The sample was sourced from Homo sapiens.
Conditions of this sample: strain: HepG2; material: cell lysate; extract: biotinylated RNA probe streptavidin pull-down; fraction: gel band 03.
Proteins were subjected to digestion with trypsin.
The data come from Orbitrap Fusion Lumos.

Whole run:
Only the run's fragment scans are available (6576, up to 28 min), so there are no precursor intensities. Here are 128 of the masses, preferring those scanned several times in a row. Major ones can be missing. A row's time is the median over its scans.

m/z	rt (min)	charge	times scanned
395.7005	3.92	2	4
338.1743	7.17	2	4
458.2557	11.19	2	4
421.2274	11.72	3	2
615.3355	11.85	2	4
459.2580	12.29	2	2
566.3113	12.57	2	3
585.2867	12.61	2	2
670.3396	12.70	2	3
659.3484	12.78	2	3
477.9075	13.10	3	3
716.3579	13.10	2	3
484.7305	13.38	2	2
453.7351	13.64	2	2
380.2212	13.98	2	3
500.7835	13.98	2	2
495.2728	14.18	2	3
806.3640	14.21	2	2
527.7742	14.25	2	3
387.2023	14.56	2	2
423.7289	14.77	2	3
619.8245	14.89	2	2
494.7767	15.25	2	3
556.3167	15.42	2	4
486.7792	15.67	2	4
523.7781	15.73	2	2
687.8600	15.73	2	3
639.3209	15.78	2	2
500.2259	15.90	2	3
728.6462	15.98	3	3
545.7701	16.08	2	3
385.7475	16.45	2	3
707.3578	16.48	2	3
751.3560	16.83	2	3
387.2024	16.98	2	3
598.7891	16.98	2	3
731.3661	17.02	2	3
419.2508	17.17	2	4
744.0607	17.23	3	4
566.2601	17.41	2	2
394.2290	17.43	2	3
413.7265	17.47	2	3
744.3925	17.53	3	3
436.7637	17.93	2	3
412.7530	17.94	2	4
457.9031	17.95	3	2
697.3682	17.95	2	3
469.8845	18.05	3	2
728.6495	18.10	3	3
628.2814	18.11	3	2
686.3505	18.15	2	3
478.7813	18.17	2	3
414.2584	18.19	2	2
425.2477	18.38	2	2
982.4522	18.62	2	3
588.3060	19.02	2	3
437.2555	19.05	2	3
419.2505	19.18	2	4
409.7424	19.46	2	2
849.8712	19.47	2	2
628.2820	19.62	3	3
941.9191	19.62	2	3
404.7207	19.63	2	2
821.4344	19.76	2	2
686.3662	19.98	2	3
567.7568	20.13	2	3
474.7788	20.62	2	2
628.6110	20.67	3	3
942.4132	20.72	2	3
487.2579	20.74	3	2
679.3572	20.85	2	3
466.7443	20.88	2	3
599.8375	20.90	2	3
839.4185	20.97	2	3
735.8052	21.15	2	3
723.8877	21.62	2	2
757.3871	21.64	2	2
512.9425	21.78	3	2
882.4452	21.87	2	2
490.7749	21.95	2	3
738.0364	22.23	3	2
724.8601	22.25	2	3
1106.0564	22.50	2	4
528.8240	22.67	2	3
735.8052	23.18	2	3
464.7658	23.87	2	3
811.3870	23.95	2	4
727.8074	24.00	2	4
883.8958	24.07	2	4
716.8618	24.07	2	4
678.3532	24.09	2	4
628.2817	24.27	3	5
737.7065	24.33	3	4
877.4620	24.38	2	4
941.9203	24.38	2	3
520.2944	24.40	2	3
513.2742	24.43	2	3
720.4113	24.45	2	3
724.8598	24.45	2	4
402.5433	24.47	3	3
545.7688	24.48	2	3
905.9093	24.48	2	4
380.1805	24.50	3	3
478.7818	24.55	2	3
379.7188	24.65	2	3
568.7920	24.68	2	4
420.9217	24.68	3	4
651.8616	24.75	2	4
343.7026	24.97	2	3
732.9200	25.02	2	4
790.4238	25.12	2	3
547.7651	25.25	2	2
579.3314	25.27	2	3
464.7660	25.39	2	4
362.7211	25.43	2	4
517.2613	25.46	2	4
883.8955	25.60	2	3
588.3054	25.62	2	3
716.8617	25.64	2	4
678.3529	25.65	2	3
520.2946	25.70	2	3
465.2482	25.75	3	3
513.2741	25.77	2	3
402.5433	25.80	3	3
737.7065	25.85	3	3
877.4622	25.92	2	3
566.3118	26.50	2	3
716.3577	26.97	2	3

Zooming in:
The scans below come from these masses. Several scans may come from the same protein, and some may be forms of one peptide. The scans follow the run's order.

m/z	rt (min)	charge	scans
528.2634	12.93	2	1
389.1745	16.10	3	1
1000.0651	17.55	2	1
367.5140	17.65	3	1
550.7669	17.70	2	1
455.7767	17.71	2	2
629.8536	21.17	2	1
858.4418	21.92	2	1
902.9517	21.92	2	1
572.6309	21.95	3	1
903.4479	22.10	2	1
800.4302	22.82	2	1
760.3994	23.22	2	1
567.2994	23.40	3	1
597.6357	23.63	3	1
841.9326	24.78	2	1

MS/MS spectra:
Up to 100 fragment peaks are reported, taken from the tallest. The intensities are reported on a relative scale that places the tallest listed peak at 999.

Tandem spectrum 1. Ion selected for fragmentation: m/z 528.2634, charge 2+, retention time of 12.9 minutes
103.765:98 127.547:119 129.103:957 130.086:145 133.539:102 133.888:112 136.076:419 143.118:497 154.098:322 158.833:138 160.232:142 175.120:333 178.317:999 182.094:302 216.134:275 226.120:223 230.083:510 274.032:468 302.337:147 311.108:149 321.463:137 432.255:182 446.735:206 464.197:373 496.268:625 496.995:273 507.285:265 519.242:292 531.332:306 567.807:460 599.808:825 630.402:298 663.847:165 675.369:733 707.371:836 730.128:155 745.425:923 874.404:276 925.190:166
ID: YM(ox)DVVKER (99%)
Peak labels:
mz,ion
136.076,imm. Y
175.120,y1
311.108,b2
432.255,y3
446.735,y7++
496.268,precursor-CH4SO++
531.332,y4
630.402,y5
745.425,y6

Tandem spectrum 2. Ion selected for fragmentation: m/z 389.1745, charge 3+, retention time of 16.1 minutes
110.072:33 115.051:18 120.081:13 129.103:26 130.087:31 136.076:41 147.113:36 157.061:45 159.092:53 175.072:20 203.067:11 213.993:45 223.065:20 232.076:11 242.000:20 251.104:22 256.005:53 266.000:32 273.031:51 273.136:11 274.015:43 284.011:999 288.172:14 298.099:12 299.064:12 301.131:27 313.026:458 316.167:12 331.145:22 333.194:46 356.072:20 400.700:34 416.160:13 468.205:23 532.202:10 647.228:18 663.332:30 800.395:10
ID: SDYHC(cam)AVWK (90%)
Peak labels:
mz,ion
110.072,imm. H
129.103,y1-H2O
130.087,y1-NH3
136.076,imm. Y
147.113,y1
159.092,imm. W
175.072,a2
203.067,b2
316.167,y2-NH3
333.194,y2
400.700,y6++
663.332,y5
800.395,y6

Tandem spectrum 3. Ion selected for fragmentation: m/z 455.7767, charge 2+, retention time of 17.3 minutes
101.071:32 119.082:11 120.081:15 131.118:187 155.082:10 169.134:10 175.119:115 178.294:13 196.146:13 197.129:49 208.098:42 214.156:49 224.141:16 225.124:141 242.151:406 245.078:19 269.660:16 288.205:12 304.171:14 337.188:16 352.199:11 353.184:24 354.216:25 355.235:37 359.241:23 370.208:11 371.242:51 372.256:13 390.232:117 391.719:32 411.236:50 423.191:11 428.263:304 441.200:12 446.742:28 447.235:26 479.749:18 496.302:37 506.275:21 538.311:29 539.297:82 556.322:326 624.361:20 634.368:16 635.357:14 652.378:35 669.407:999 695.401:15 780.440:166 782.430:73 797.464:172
ID: IQLQGPVR (99%)
Peak labels:
mz,ion
101.071,imm. Q
155.082,int GP
169.134,int PV-CO
175.119,y1
197.129,int PV
214.156,a2
224.141,b2-H2O
225.124,b2-NH3
242.151,b2
354.216,y3-NH3
355.235,b3
370.208,int QLQ
371.242,y3
411.236,y4-NH3
428.263,y4
539.297,y5-NH3
556.322,y5
652.378,y6-NH3
669.407,y6
780.440,y7-NH3
797.464,y7

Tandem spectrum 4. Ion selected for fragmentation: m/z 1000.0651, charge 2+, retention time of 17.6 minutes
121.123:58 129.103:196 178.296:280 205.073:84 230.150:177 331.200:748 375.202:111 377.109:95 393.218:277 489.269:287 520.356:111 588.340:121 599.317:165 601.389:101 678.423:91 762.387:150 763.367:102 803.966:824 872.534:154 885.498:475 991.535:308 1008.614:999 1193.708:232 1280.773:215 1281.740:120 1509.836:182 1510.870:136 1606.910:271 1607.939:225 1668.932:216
ID: TKYPTQSGKPPLLVSAPSK (99%)
Peak labels:
mz,ion
129.103,y1-H2O
230.150,b2
331.200,y3
375.202,b3-H2O
393.218,b3
489.269,y5
588.340,y6
599.317,int PTQSGK
803.966,y16++
885.498,y17++
991.535,b9
1008.614,y10
1193.708,y12
1280.773,y13
1509.836,y15
1510.870,b14
1606.910,y16
1668.932,b16

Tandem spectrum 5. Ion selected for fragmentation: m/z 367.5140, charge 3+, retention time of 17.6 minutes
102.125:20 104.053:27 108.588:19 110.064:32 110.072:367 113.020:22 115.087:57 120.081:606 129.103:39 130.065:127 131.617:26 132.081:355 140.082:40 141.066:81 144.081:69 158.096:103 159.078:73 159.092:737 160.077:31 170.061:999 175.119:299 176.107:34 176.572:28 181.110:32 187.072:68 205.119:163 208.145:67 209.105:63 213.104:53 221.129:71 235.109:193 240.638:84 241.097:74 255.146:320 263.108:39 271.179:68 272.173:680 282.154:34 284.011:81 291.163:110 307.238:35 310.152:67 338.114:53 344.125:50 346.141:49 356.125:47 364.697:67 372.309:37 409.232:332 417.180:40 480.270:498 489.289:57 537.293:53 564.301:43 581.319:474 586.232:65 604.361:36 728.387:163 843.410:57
ID: WADFTAHPR (99%)
Peak labels:
mz,ion
110.072,imm. H
120.081,imm. F
159.078,int AD-CO
159.092,imm. W
175.119,y1
181.110,int AH-CO
187.072,int AD
205.119,y3++
209.105,int AH
240.638,y4++
255.146,y2-NH3
272.173,y2
282.154,y5-H2O++
291.163,y5++
310.152,int TAH
364.697,y6++
409.232,y3
480.270,y4
581.319,y5
728.387,y6
843.410,y7

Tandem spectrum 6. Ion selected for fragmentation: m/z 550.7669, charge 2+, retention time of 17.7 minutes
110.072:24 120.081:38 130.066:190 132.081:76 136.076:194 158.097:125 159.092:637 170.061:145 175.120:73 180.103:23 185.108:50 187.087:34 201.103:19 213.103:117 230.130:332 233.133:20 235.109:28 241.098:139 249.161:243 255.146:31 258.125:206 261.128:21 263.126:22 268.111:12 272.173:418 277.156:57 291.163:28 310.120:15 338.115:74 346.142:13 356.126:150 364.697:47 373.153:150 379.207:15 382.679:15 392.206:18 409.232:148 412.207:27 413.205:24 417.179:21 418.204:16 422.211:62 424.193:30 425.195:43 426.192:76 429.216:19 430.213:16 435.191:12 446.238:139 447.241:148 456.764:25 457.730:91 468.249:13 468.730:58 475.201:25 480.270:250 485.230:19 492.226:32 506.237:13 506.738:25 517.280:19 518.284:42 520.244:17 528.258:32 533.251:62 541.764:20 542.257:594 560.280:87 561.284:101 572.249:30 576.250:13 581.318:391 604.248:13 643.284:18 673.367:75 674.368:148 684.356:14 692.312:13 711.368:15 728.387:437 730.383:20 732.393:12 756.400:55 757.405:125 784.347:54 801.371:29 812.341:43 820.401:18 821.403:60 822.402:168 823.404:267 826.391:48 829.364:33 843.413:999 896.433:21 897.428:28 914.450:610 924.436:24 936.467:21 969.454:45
Same neutral mass as scan 5, in a different charge state and at about the same time. Shared peaks include that scan's y2, y3, y4, y5, y5++, y6, y6++ and y7.
ID: WADFTAHPR (99%)
Peak labels:
mz,ion
110.072,imm. H
120.081,imm. F
159.092,imm. W
175.120,y1
230.130,a2
255.146,y2-NH3
258.125,b2
272.173,y2
291.163,y5++
364.697,y6++
373.153,b3
392.206,y3-NH3
409.232,y3
413.205,y7-H2O++
422.211,y7++
435.191,int ADFT
457.730,y8++
480.270,y4
541.764,precursor-H2O++
542.257,precursor-NH3++
581.318,y5
692.312,b6
728.387,y6
801.371,a7
826.391,y7-NH3
829.364,b7
843.413,y7
896.433,y8-H2O
897.428,y8-NH3
914.450,y8

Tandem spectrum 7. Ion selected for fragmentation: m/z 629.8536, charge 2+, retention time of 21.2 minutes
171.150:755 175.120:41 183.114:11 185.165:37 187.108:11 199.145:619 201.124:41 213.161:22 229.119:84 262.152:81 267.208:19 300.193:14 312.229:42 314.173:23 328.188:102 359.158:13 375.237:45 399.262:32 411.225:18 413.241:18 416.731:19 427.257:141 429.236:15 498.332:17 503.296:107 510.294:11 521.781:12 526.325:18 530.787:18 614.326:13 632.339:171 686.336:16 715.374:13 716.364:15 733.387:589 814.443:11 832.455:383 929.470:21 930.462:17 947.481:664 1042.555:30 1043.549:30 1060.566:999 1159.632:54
ID: VVLDVTEQISR (99%)
Peak labels:
mz,ion
171.150,a2
175.120,y1
183.114,int VT-H2O
185.165,int VL-CO
199.145,b2
201.124,int VT
213.161,int VL
229.119,int LD
262.152,y2
312.229,b3
328.188,int VLD
359.158,int TEQ
375.237,y3
399.262,a4
416.731,y7++
427.257,b4
429.236,int LDVT
498.332,a5
503.296,y4
521.781,y9-H2O++
526.325,b5
530.787,y9++
614.326,y5-H2O
632.339,y5
715.374,y6-H2O
716.364,y6-NH3
733.387,y6
814.443,y7-H2O
832.455,y7
929.470,y8-H2O
930.462,y8-NH3
947.481,y8
1042.555,y9-H2O
1043.549,y9-NH3
1060.566,y9
1159.632,y10

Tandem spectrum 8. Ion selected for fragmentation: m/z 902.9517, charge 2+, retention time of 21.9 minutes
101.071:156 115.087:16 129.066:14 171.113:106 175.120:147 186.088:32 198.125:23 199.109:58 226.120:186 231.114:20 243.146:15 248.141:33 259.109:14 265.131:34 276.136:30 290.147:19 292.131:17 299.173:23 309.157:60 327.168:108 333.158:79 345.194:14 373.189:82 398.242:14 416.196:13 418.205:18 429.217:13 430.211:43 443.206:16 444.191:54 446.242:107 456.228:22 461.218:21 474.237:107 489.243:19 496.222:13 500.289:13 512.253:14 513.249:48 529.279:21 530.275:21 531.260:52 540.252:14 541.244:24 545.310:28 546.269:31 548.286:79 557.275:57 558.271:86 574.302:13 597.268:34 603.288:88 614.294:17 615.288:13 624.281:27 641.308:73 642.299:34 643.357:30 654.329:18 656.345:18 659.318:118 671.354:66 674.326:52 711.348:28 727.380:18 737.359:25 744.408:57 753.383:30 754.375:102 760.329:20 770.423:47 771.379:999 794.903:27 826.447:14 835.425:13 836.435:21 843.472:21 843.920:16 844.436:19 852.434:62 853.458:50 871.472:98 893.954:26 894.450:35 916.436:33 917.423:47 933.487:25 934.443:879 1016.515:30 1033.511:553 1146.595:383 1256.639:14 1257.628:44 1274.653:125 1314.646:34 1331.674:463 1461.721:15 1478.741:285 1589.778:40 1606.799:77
ID: TPQFGQLVYPAGGAQDR (99%)
Peak labels:
mz,ion
101.071,imm. Q
129.066,int AG
171.113,a2
175.120,y1
186.088,int GQ
198.125,int PQ-CO
199.109,b2
226.120,int PQ
248.141,int QF-CO
276.136,int QF
290.147,y2
299.173,a3
309.157,b3-H2O
327.168,b3
333.158,int QFG
373.189,int PQF
398.242,int GQLV
418.205,y3
430.211,int PQFG
446.242,a4
456.228,b4-H2O
461.218,int QFGQ
474.237,b4
489.243,y4
513.249,b5-H2O
531.260,b5
546.269,y5
558.271,int PQFGQ
603.288,y6
641.308,b6-H2O
659.318,b6
671.354,int PQFGQL
674.326,y7
771.379,y8
794.903,y15-H2O++
843.472,a8
843.920,y16-NH3++
852.434,y16++
853.458,b8-H2O
871.472,b8
893.954,precursor-H2O++
894.450,precursor-NH3++
916.436,y9-H2O
917.423,y9-NH3
934.443,y9
1033.511,y10
1146.595,y11
1256.639,y12-H2O
1257.628,y12-NH3
1274.653,y12
1314.646,y13-NH3
1331.674,y13
1461.721,y14-NH3
1478.741,y14
1589.778,y15-NH3
1606.799,y15

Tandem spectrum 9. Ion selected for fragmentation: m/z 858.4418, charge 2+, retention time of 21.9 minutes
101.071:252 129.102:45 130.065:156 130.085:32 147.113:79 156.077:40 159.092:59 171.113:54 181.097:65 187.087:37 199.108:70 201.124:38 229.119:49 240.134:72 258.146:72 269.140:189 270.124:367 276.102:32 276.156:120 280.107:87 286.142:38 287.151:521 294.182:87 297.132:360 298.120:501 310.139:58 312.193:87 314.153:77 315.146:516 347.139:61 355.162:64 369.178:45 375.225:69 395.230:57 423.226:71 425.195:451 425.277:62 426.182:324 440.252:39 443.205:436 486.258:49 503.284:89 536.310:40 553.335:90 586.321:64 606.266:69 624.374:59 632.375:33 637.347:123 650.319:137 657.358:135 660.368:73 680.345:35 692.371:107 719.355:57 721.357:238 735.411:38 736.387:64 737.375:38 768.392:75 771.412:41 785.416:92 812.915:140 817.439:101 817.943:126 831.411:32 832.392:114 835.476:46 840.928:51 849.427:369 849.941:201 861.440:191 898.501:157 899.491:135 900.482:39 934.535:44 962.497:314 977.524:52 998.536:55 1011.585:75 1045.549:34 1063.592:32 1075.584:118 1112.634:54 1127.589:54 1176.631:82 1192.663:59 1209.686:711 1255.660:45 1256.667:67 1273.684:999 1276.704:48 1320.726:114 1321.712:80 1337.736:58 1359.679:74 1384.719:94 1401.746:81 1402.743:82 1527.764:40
ID: QWQPTLLQAM(ox)QVEK (99%)
Peak labels:
mz,ion
101.071,a1
129.102,y1-H2O
130.085,y1-NH3
147.113,y1
159.092,imm. W
171.113,int PT-CO
181.097,int PT-H2O
199.108,int PT
258.146,y2-H2O
276.102,int M(ox)Q
276.156,y2
287.151,a2
294.182,int PTL-H2O
297.132,b2-H2O
298.120,b2-NH3
312.193,int PTL
315.146,b2
347.139,int QAM(ox)
375.225,y3
425.195,b3-H2O
425.277,int PTLL
426.182,b3-NH3
440.252,int QPTL
443.205,b3
486.258,y4-NH3
503.284,y4
553.335,int PTLLQ
586.321,y5-CH4SO
624.374,int PTLLQA
637.347,y11++
650.319,y5
657.358,y6-CH4SO
692.371,y12-H2O++
721.357,y6
785.416,y13-H2O++
831.411,y7-H2O
832.392,y7-NH3
898.501,y8-CH4SO
962.497,y8
977.524,b8-H2O
1011.585,y9-CH4SO
1075.584,y9
1112.634,y10-CH4SO
1176.631,y10
1209.686,y11-CH4SO
1256.667,y11-NH3
1273.684,y11
1384.719,y12-NH3
1401.746,y12
1402.743,y12 13C
Probably co-isolated: DLGSLPAAEPPPAPESGLEDKLSER, charge 3, m/z 859.10; its peaks: b2 229.119, b3 286.142, y5 632.375, y12 1359.679, y14 1527.764

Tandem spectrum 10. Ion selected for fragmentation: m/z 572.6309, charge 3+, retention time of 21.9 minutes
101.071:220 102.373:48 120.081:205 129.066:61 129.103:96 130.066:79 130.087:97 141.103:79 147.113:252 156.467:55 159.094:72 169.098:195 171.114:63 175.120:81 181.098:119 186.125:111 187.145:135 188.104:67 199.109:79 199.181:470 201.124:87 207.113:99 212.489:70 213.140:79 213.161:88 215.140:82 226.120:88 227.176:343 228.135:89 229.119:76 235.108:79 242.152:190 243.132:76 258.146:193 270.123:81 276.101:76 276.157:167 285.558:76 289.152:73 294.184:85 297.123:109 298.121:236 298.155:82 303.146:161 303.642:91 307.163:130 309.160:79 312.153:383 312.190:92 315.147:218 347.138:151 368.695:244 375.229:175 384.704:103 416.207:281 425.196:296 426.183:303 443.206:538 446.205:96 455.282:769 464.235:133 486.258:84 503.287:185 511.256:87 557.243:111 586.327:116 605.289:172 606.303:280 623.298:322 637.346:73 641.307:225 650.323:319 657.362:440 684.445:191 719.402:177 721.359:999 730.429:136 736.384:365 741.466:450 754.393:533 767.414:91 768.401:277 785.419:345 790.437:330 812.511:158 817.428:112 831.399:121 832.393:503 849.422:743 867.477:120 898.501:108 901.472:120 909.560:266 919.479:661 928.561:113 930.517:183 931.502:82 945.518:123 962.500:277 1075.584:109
The same neutral mass as scan 9, in a different charge state and at about the same time. The peaks in common include that scan's y2, y3, y4, y5, y6, y8, y9 and y11++.
ID: QWQPTLLQAM(ox)QVEK (99%)
Peak labels:
mz,ion
101.071,a1
129.103,y1-H2O
130.066,y2-NH3++
130.087,y1-NH3
147.113,y1
159.094,imm. W
171.114,int PT-CO
181.098,int PT-H2O
187.145,int TL-CO
199.109,int PT
199.181,int LL-CO
201.124,int VE-CO
215.140,int TL
226.120,int QP
227.176,int LL
228.135,int QV
229.119,int VE
242.152,int LQ
258.146,y2-H2O
276.101,int M(ox)Q
276.157,y2
298.121,b2-NH3
315.147,b2
347.138,int QAM(ox)
375.229,y3
416.207,y7-H2O++
425.196,b3-H2O
426.183,b3-NH3
443.206,b3
486.258,y4-NH3
503.287,y4
623.298,b5-H2O
637.346,y11++
641.307,b5
650.323,y5
657.362,y6-CH4SO
721.359,y6
736.384,b6-H2O
754.393,b6
785.419,y13-H2O++
831.399,y7-H2O
832.393,y7-NH3
849.422,y7
867.477,b7
898.501,y8-CH4SO
962.500,y8
1075.584,y9

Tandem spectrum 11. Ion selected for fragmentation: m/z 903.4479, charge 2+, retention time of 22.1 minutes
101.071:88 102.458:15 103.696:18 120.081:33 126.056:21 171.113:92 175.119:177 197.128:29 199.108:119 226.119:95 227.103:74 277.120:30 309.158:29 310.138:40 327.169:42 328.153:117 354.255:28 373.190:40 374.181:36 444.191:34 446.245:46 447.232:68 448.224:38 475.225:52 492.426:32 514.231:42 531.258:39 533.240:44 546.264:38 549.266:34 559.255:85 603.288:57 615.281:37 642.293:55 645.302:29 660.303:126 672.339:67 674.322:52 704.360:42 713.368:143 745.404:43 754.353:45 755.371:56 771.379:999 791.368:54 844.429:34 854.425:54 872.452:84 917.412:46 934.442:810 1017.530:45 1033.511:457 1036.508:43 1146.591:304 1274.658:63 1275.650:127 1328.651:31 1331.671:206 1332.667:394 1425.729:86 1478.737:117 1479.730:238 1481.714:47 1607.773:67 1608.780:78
Against scan 8, the neutral mass is about 0.99 Da heavier. Shared peaks include scan 8's y1, y5, y6, y7, y8, y9, y10 and y11. Shifted by that mass: scan 8's b6 to 660.303, b8 to 872.452, y12 to 1275.650, y13 to 1332.667, y14 to 1479.730.
ID: TPQFGQ(deam)LVYPAGGAQDR (85%); alternatively TPQ(deam)FGQLVYPAGGAQDR (10%)
The peaks do not settle the modification site.
Peak labels for the first candidate:
mz,ion
101.071,imm. Q
120.081,imm. F
171.113,a2
175.119,y1
199.108,b2
226.119,int PQ
309.158,b3-H2O
310.138,b3-NH3
327.169,b3
373.190,int PQF
514.231,b5-NH3
531.258,b5
546.264,y5
559.255,int PQFGQ(deam)
603.288,y6
642.293,b6-H2O
660.303,b6
672.339,int PQFGQ(deam)L
674.322,y7
754.353,y8-NH3
755.371,b7-H2O
771.379,y8
872.452,b8
917.412,y9-NH3
934.442,y9
1033.511,y10
1146.591,y11
1275.650,y12
1332.667,y13
1479.730,y14
1607.773,y15
1608.780,y15 13C

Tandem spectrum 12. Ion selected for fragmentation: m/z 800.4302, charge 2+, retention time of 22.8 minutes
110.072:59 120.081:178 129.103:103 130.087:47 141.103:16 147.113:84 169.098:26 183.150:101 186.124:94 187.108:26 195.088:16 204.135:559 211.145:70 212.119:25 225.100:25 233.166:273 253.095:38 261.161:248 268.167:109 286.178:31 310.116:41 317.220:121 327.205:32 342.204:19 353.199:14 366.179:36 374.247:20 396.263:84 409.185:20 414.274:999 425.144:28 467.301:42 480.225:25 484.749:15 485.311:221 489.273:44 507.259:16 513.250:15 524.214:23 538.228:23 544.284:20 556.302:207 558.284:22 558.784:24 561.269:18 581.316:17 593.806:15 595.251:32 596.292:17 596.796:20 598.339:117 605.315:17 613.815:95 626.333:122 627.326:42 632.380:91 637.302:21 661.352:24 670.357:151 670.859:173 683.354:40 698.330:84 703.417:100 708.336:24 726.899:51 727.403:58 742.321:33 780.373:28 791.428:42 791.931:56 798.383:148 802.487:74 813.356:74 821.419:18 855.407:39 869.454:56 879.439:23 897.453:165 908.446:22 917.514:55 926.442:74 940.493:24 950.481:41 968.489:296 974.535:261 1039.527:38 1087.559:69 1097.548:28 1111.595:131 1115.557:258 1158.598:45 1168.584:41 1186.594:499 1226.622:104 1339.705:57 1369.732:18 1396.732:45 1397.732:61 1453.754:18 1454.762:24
ID: FLLDHGDVAFAPLGK (99%)
Peak labels:
mz,ion
110.072,imm. H
120.081,imm. F
129.103,y1-H2O
130.087,y1-NH3
141.103,int AP-CO
147.113,y1
169.098,int AP
183.150,int PL-CO
186.124,y2-H2O
187.108,y2-NH3
195.088,int HG
204.135,y2
211.145,int PL
225.100,int DH-CO
233.166,a2
253.095,int DH
261.161,b2
268.167,int PLG
310.116,int DHG
317.220,y3
342.204,int LLD
366.179,int LDH
374.247,b3
396.263,y4-H2O
409.185,int HGDV
414.274,y4
425.144,int DHGD
484.749,b9++
485.311,y5
489.273,b4
556.302,y11++
558.284,b10++
558.784,b10++ 13C
593.806,b11++
598.339,a5
613.815,y12++
626.333,b5
632.380,y6
661.352,y13-H2O++
670.357,y13++
670.859,y13++ 13C
683.354,b6
703.417,y7
726.899,y14++
727.403,y14++ 13C
780.373,b7-H2O
791.428,precursor-H2O++
791.931,precursor-H2O++ 13C
798.383,b7
802.487,y8
869.454,a8
879.439,b8-H2O
897.453,b8
917.514,y9
940.493,a9
950.481,b9-H2O
968.489,b9
974.535,y10
1087.559,a10
1097.548,b10-H2O
1111.595,y11
1115.557,b10
1158.598,a11
1168.584,b11-H2O
1186.594,b11
1226.622,y12
1339.705,y13
1396.732,b13
1397.732,b13 13C
1453.754,b14
1454.762,b14 13C

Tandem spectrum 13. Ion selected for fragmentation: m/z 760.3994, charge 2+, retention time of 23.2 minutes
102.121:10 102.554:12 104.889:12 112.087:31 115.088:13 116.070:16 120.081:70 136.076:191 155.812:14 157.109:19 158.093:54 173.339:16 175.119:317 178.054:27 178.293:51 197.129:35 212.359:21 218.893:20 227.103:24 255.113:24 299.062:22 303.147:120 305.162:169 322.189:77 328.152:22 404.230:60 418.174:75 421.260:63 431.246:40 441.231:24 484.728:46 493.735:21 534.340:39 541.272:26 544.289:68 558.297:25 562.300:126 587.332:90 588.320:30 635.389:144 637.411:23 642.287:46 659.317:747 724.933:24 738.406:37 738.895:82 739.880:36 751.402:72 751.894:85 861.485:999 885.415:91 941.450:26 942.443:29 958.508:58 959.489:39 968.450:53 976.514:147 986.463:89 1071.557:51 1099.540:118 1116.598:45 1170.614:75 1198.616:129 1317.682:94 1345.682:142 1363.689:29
ID: (pyro)-QIYRDPETLVFR (99%)
Peak labels:
mz,ion
112.087,imm. R-NH3
120.081,imm. F
136.076,imm. Y
157.109,y1-H2O
158.093,y1-NH3
175.119,y1
197.129,a2
227.103,int PE
305.162,y2-NH3
322.189,y2
328.152,int PET
404.230,y3-NH3
421.260,y3
431.246,y7++
484.728,b8-H2O++
493.735,b8++
534.340,y4
541.272,b9-H2O++
544.289,b4
558.297,y9-NH3++
635.389,y5
642.287,b5-NH3
659.317,b5
751.402,precursor-H2O++
751.894,precursor-NH3++
861.485,y7
885.415,b7
958.508,y8-H2O
959.489,y8-NH3
968.450,b8-H2O
976.514,y8
986.463,b8
1071.557,a9
1099.540,b9
1170.614,a10
1198.616,b10
1317.682,a11
1345.682,b11

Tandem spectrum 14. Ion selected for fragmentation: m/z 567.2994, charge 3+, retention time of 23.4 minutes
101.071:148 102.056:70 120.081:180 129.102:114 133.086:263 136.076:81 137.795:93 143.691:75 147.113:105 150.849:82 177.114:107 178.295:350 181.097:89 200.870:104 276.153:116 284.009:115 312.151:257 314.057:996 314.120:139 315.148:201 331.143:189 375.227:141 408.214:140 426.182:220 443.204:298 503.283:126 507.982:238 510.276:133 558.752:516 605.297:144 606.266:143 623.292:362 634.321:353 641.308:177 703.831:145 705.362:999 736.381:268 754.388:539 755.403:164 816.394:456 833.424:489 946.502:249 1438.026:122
Compared with scan 9, this peptide measures about 15.99 Da lighter. The peaks in common include that scan's b2, b3, y1, y2, y3 and y4. Moved by the same mass: that scan's y5 to 634.321, y6 to 705.362, y8 to 946.502.
ID: QWQPTLLQAMQVEK (99%)
Peak labels:
mz,ion
101.071,a1
102.056,imm. E
129.102,y1-H2O
147.113,y1
276.153,y2
315.148,b2
331.143,int QAM
375.227,y3
408.214,y7-H2O++
426.182,b3-NH3
443.204,b3
503.283,y4
623.292,b5-H2O
634.321,y5
641.308,b5
705.362,y6
736.381,b6-H2O
754.388,b6
816.394,y7-NH3
833.424,y7
946.502,y8

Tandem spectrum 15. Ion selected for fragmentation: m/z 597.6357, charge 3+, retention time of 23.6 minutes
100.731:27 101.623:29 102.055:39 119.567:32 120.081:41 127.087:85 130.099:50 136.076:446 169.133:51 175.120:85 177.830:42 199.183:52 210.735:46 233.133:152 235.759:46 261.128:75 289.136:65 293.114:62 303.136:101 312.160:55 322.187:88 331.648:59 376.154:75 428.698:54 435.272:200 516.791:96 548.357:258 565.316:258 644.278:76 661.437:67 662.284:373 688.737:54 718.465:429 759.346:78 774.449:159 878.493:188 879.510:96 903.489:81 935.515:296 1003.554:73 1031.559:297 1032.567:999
ID: M(ox)LDTQGPPGC(cam)GLLLFR (99%)
Peak labels:
mz,ion
120.081,imm. F
175.120,y1
233.133,a2
261.128,b2
322.187,y2
376.154,b3
435.272,y3
516.791,y9++
548.357,y4
565.316,y10++
644.278,b6-H2O
661.437,y5
662.284,b6
718.465,y6
759.346,b7
878.493,y7
935.515,y8
1032.567,y9

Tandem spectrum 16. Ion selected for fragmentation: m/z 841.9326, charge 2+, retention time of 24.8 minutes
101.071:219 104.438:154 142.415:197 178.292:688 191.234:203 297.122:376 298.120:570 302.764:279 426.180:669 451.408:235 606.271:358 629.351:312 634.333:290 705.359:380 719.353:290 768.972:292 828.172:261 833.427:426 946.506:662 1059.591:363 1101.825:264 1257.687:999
Relative to scan 14, this peptide measures about 17.03 Da lighter. The peaks in common include scan 14's y5, y6, y7 and y8. Shifted by that mass: that scan's b2 to 298.120, b3 to 426.180.
ID: (pyro)-QWQPTLLQAMQVEK (99%)
Peak labels:
mz,ion
101.071,imm. Q
298.120,b2
426.180,b3
606.271,b5-H2O
629.351,y11++
634.333,y5
705.359,y6
719.353,b6-H2O
833.427,y7
946.506,y8
1059.591,y9
1257.687,y11

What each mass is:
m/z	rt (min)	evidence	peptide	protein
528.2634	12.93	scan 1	YM(ox)DVVKER	DDX24
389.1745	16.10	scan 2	SDYHC(cam)AVWK	TAF1C
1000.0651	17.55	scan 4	TKYPTQSGKPPLLVSAPSK	DDX24
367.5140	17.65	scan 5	WADFTAHPR	TAF1C
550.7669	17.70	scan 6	WADFTAHPR	TAF1C
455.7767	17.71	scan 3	IQLQGPVR	TAF1C
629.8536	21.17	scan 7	VVLDVTEQISR	TAF1C
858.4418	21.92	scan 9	QWQPTLLQAM(ox)QVEK	TAF1C
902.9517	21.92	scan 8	TPQFGQLVYPAGGAQDR	TAF1C
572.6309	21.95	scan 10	QWQPTLLQAM(ox)QVEK	TAF1C
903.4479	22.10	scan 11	TPQFGQ(deam)LVYPAGGAQDR (site uncertain)	TAF1C
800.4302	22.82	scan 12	FLLDHGDVAFAPLGK	TAF1C
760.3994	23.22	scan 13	(pyro)-QIYRDPETLVFR	TAF1C
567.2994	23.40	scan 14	QWQPTLLQAMQVEK	TAF1C
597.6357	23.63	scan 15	M(ox)LDTQGPPGC(cam)GLLLFR	TAF1C
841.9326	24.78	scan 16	(pyro)-QWQPTLLQAMQVEK	TAF1C

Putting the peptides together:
- Scans 1 and 4: 2 peptides of ATP-dependent RNA helicase DDX24 (DDX24, Q9GZR7). These scans cover residues 721-728 and 807-825 of its 859 residues.
- Scans 2, 3, 5, 6, 7, 8, 9, 10, 11, 12, 13, 14, 15 and 16: 9 peptides of TATA box-binding protein-associated factor RNA polymerase I subunit C (TAF1C, Q15572). These scans cover residues 99-124, 223-239, 262-269, 312-320, 324-337, 372-383, 390-398 and 410-425 of its 869 residues.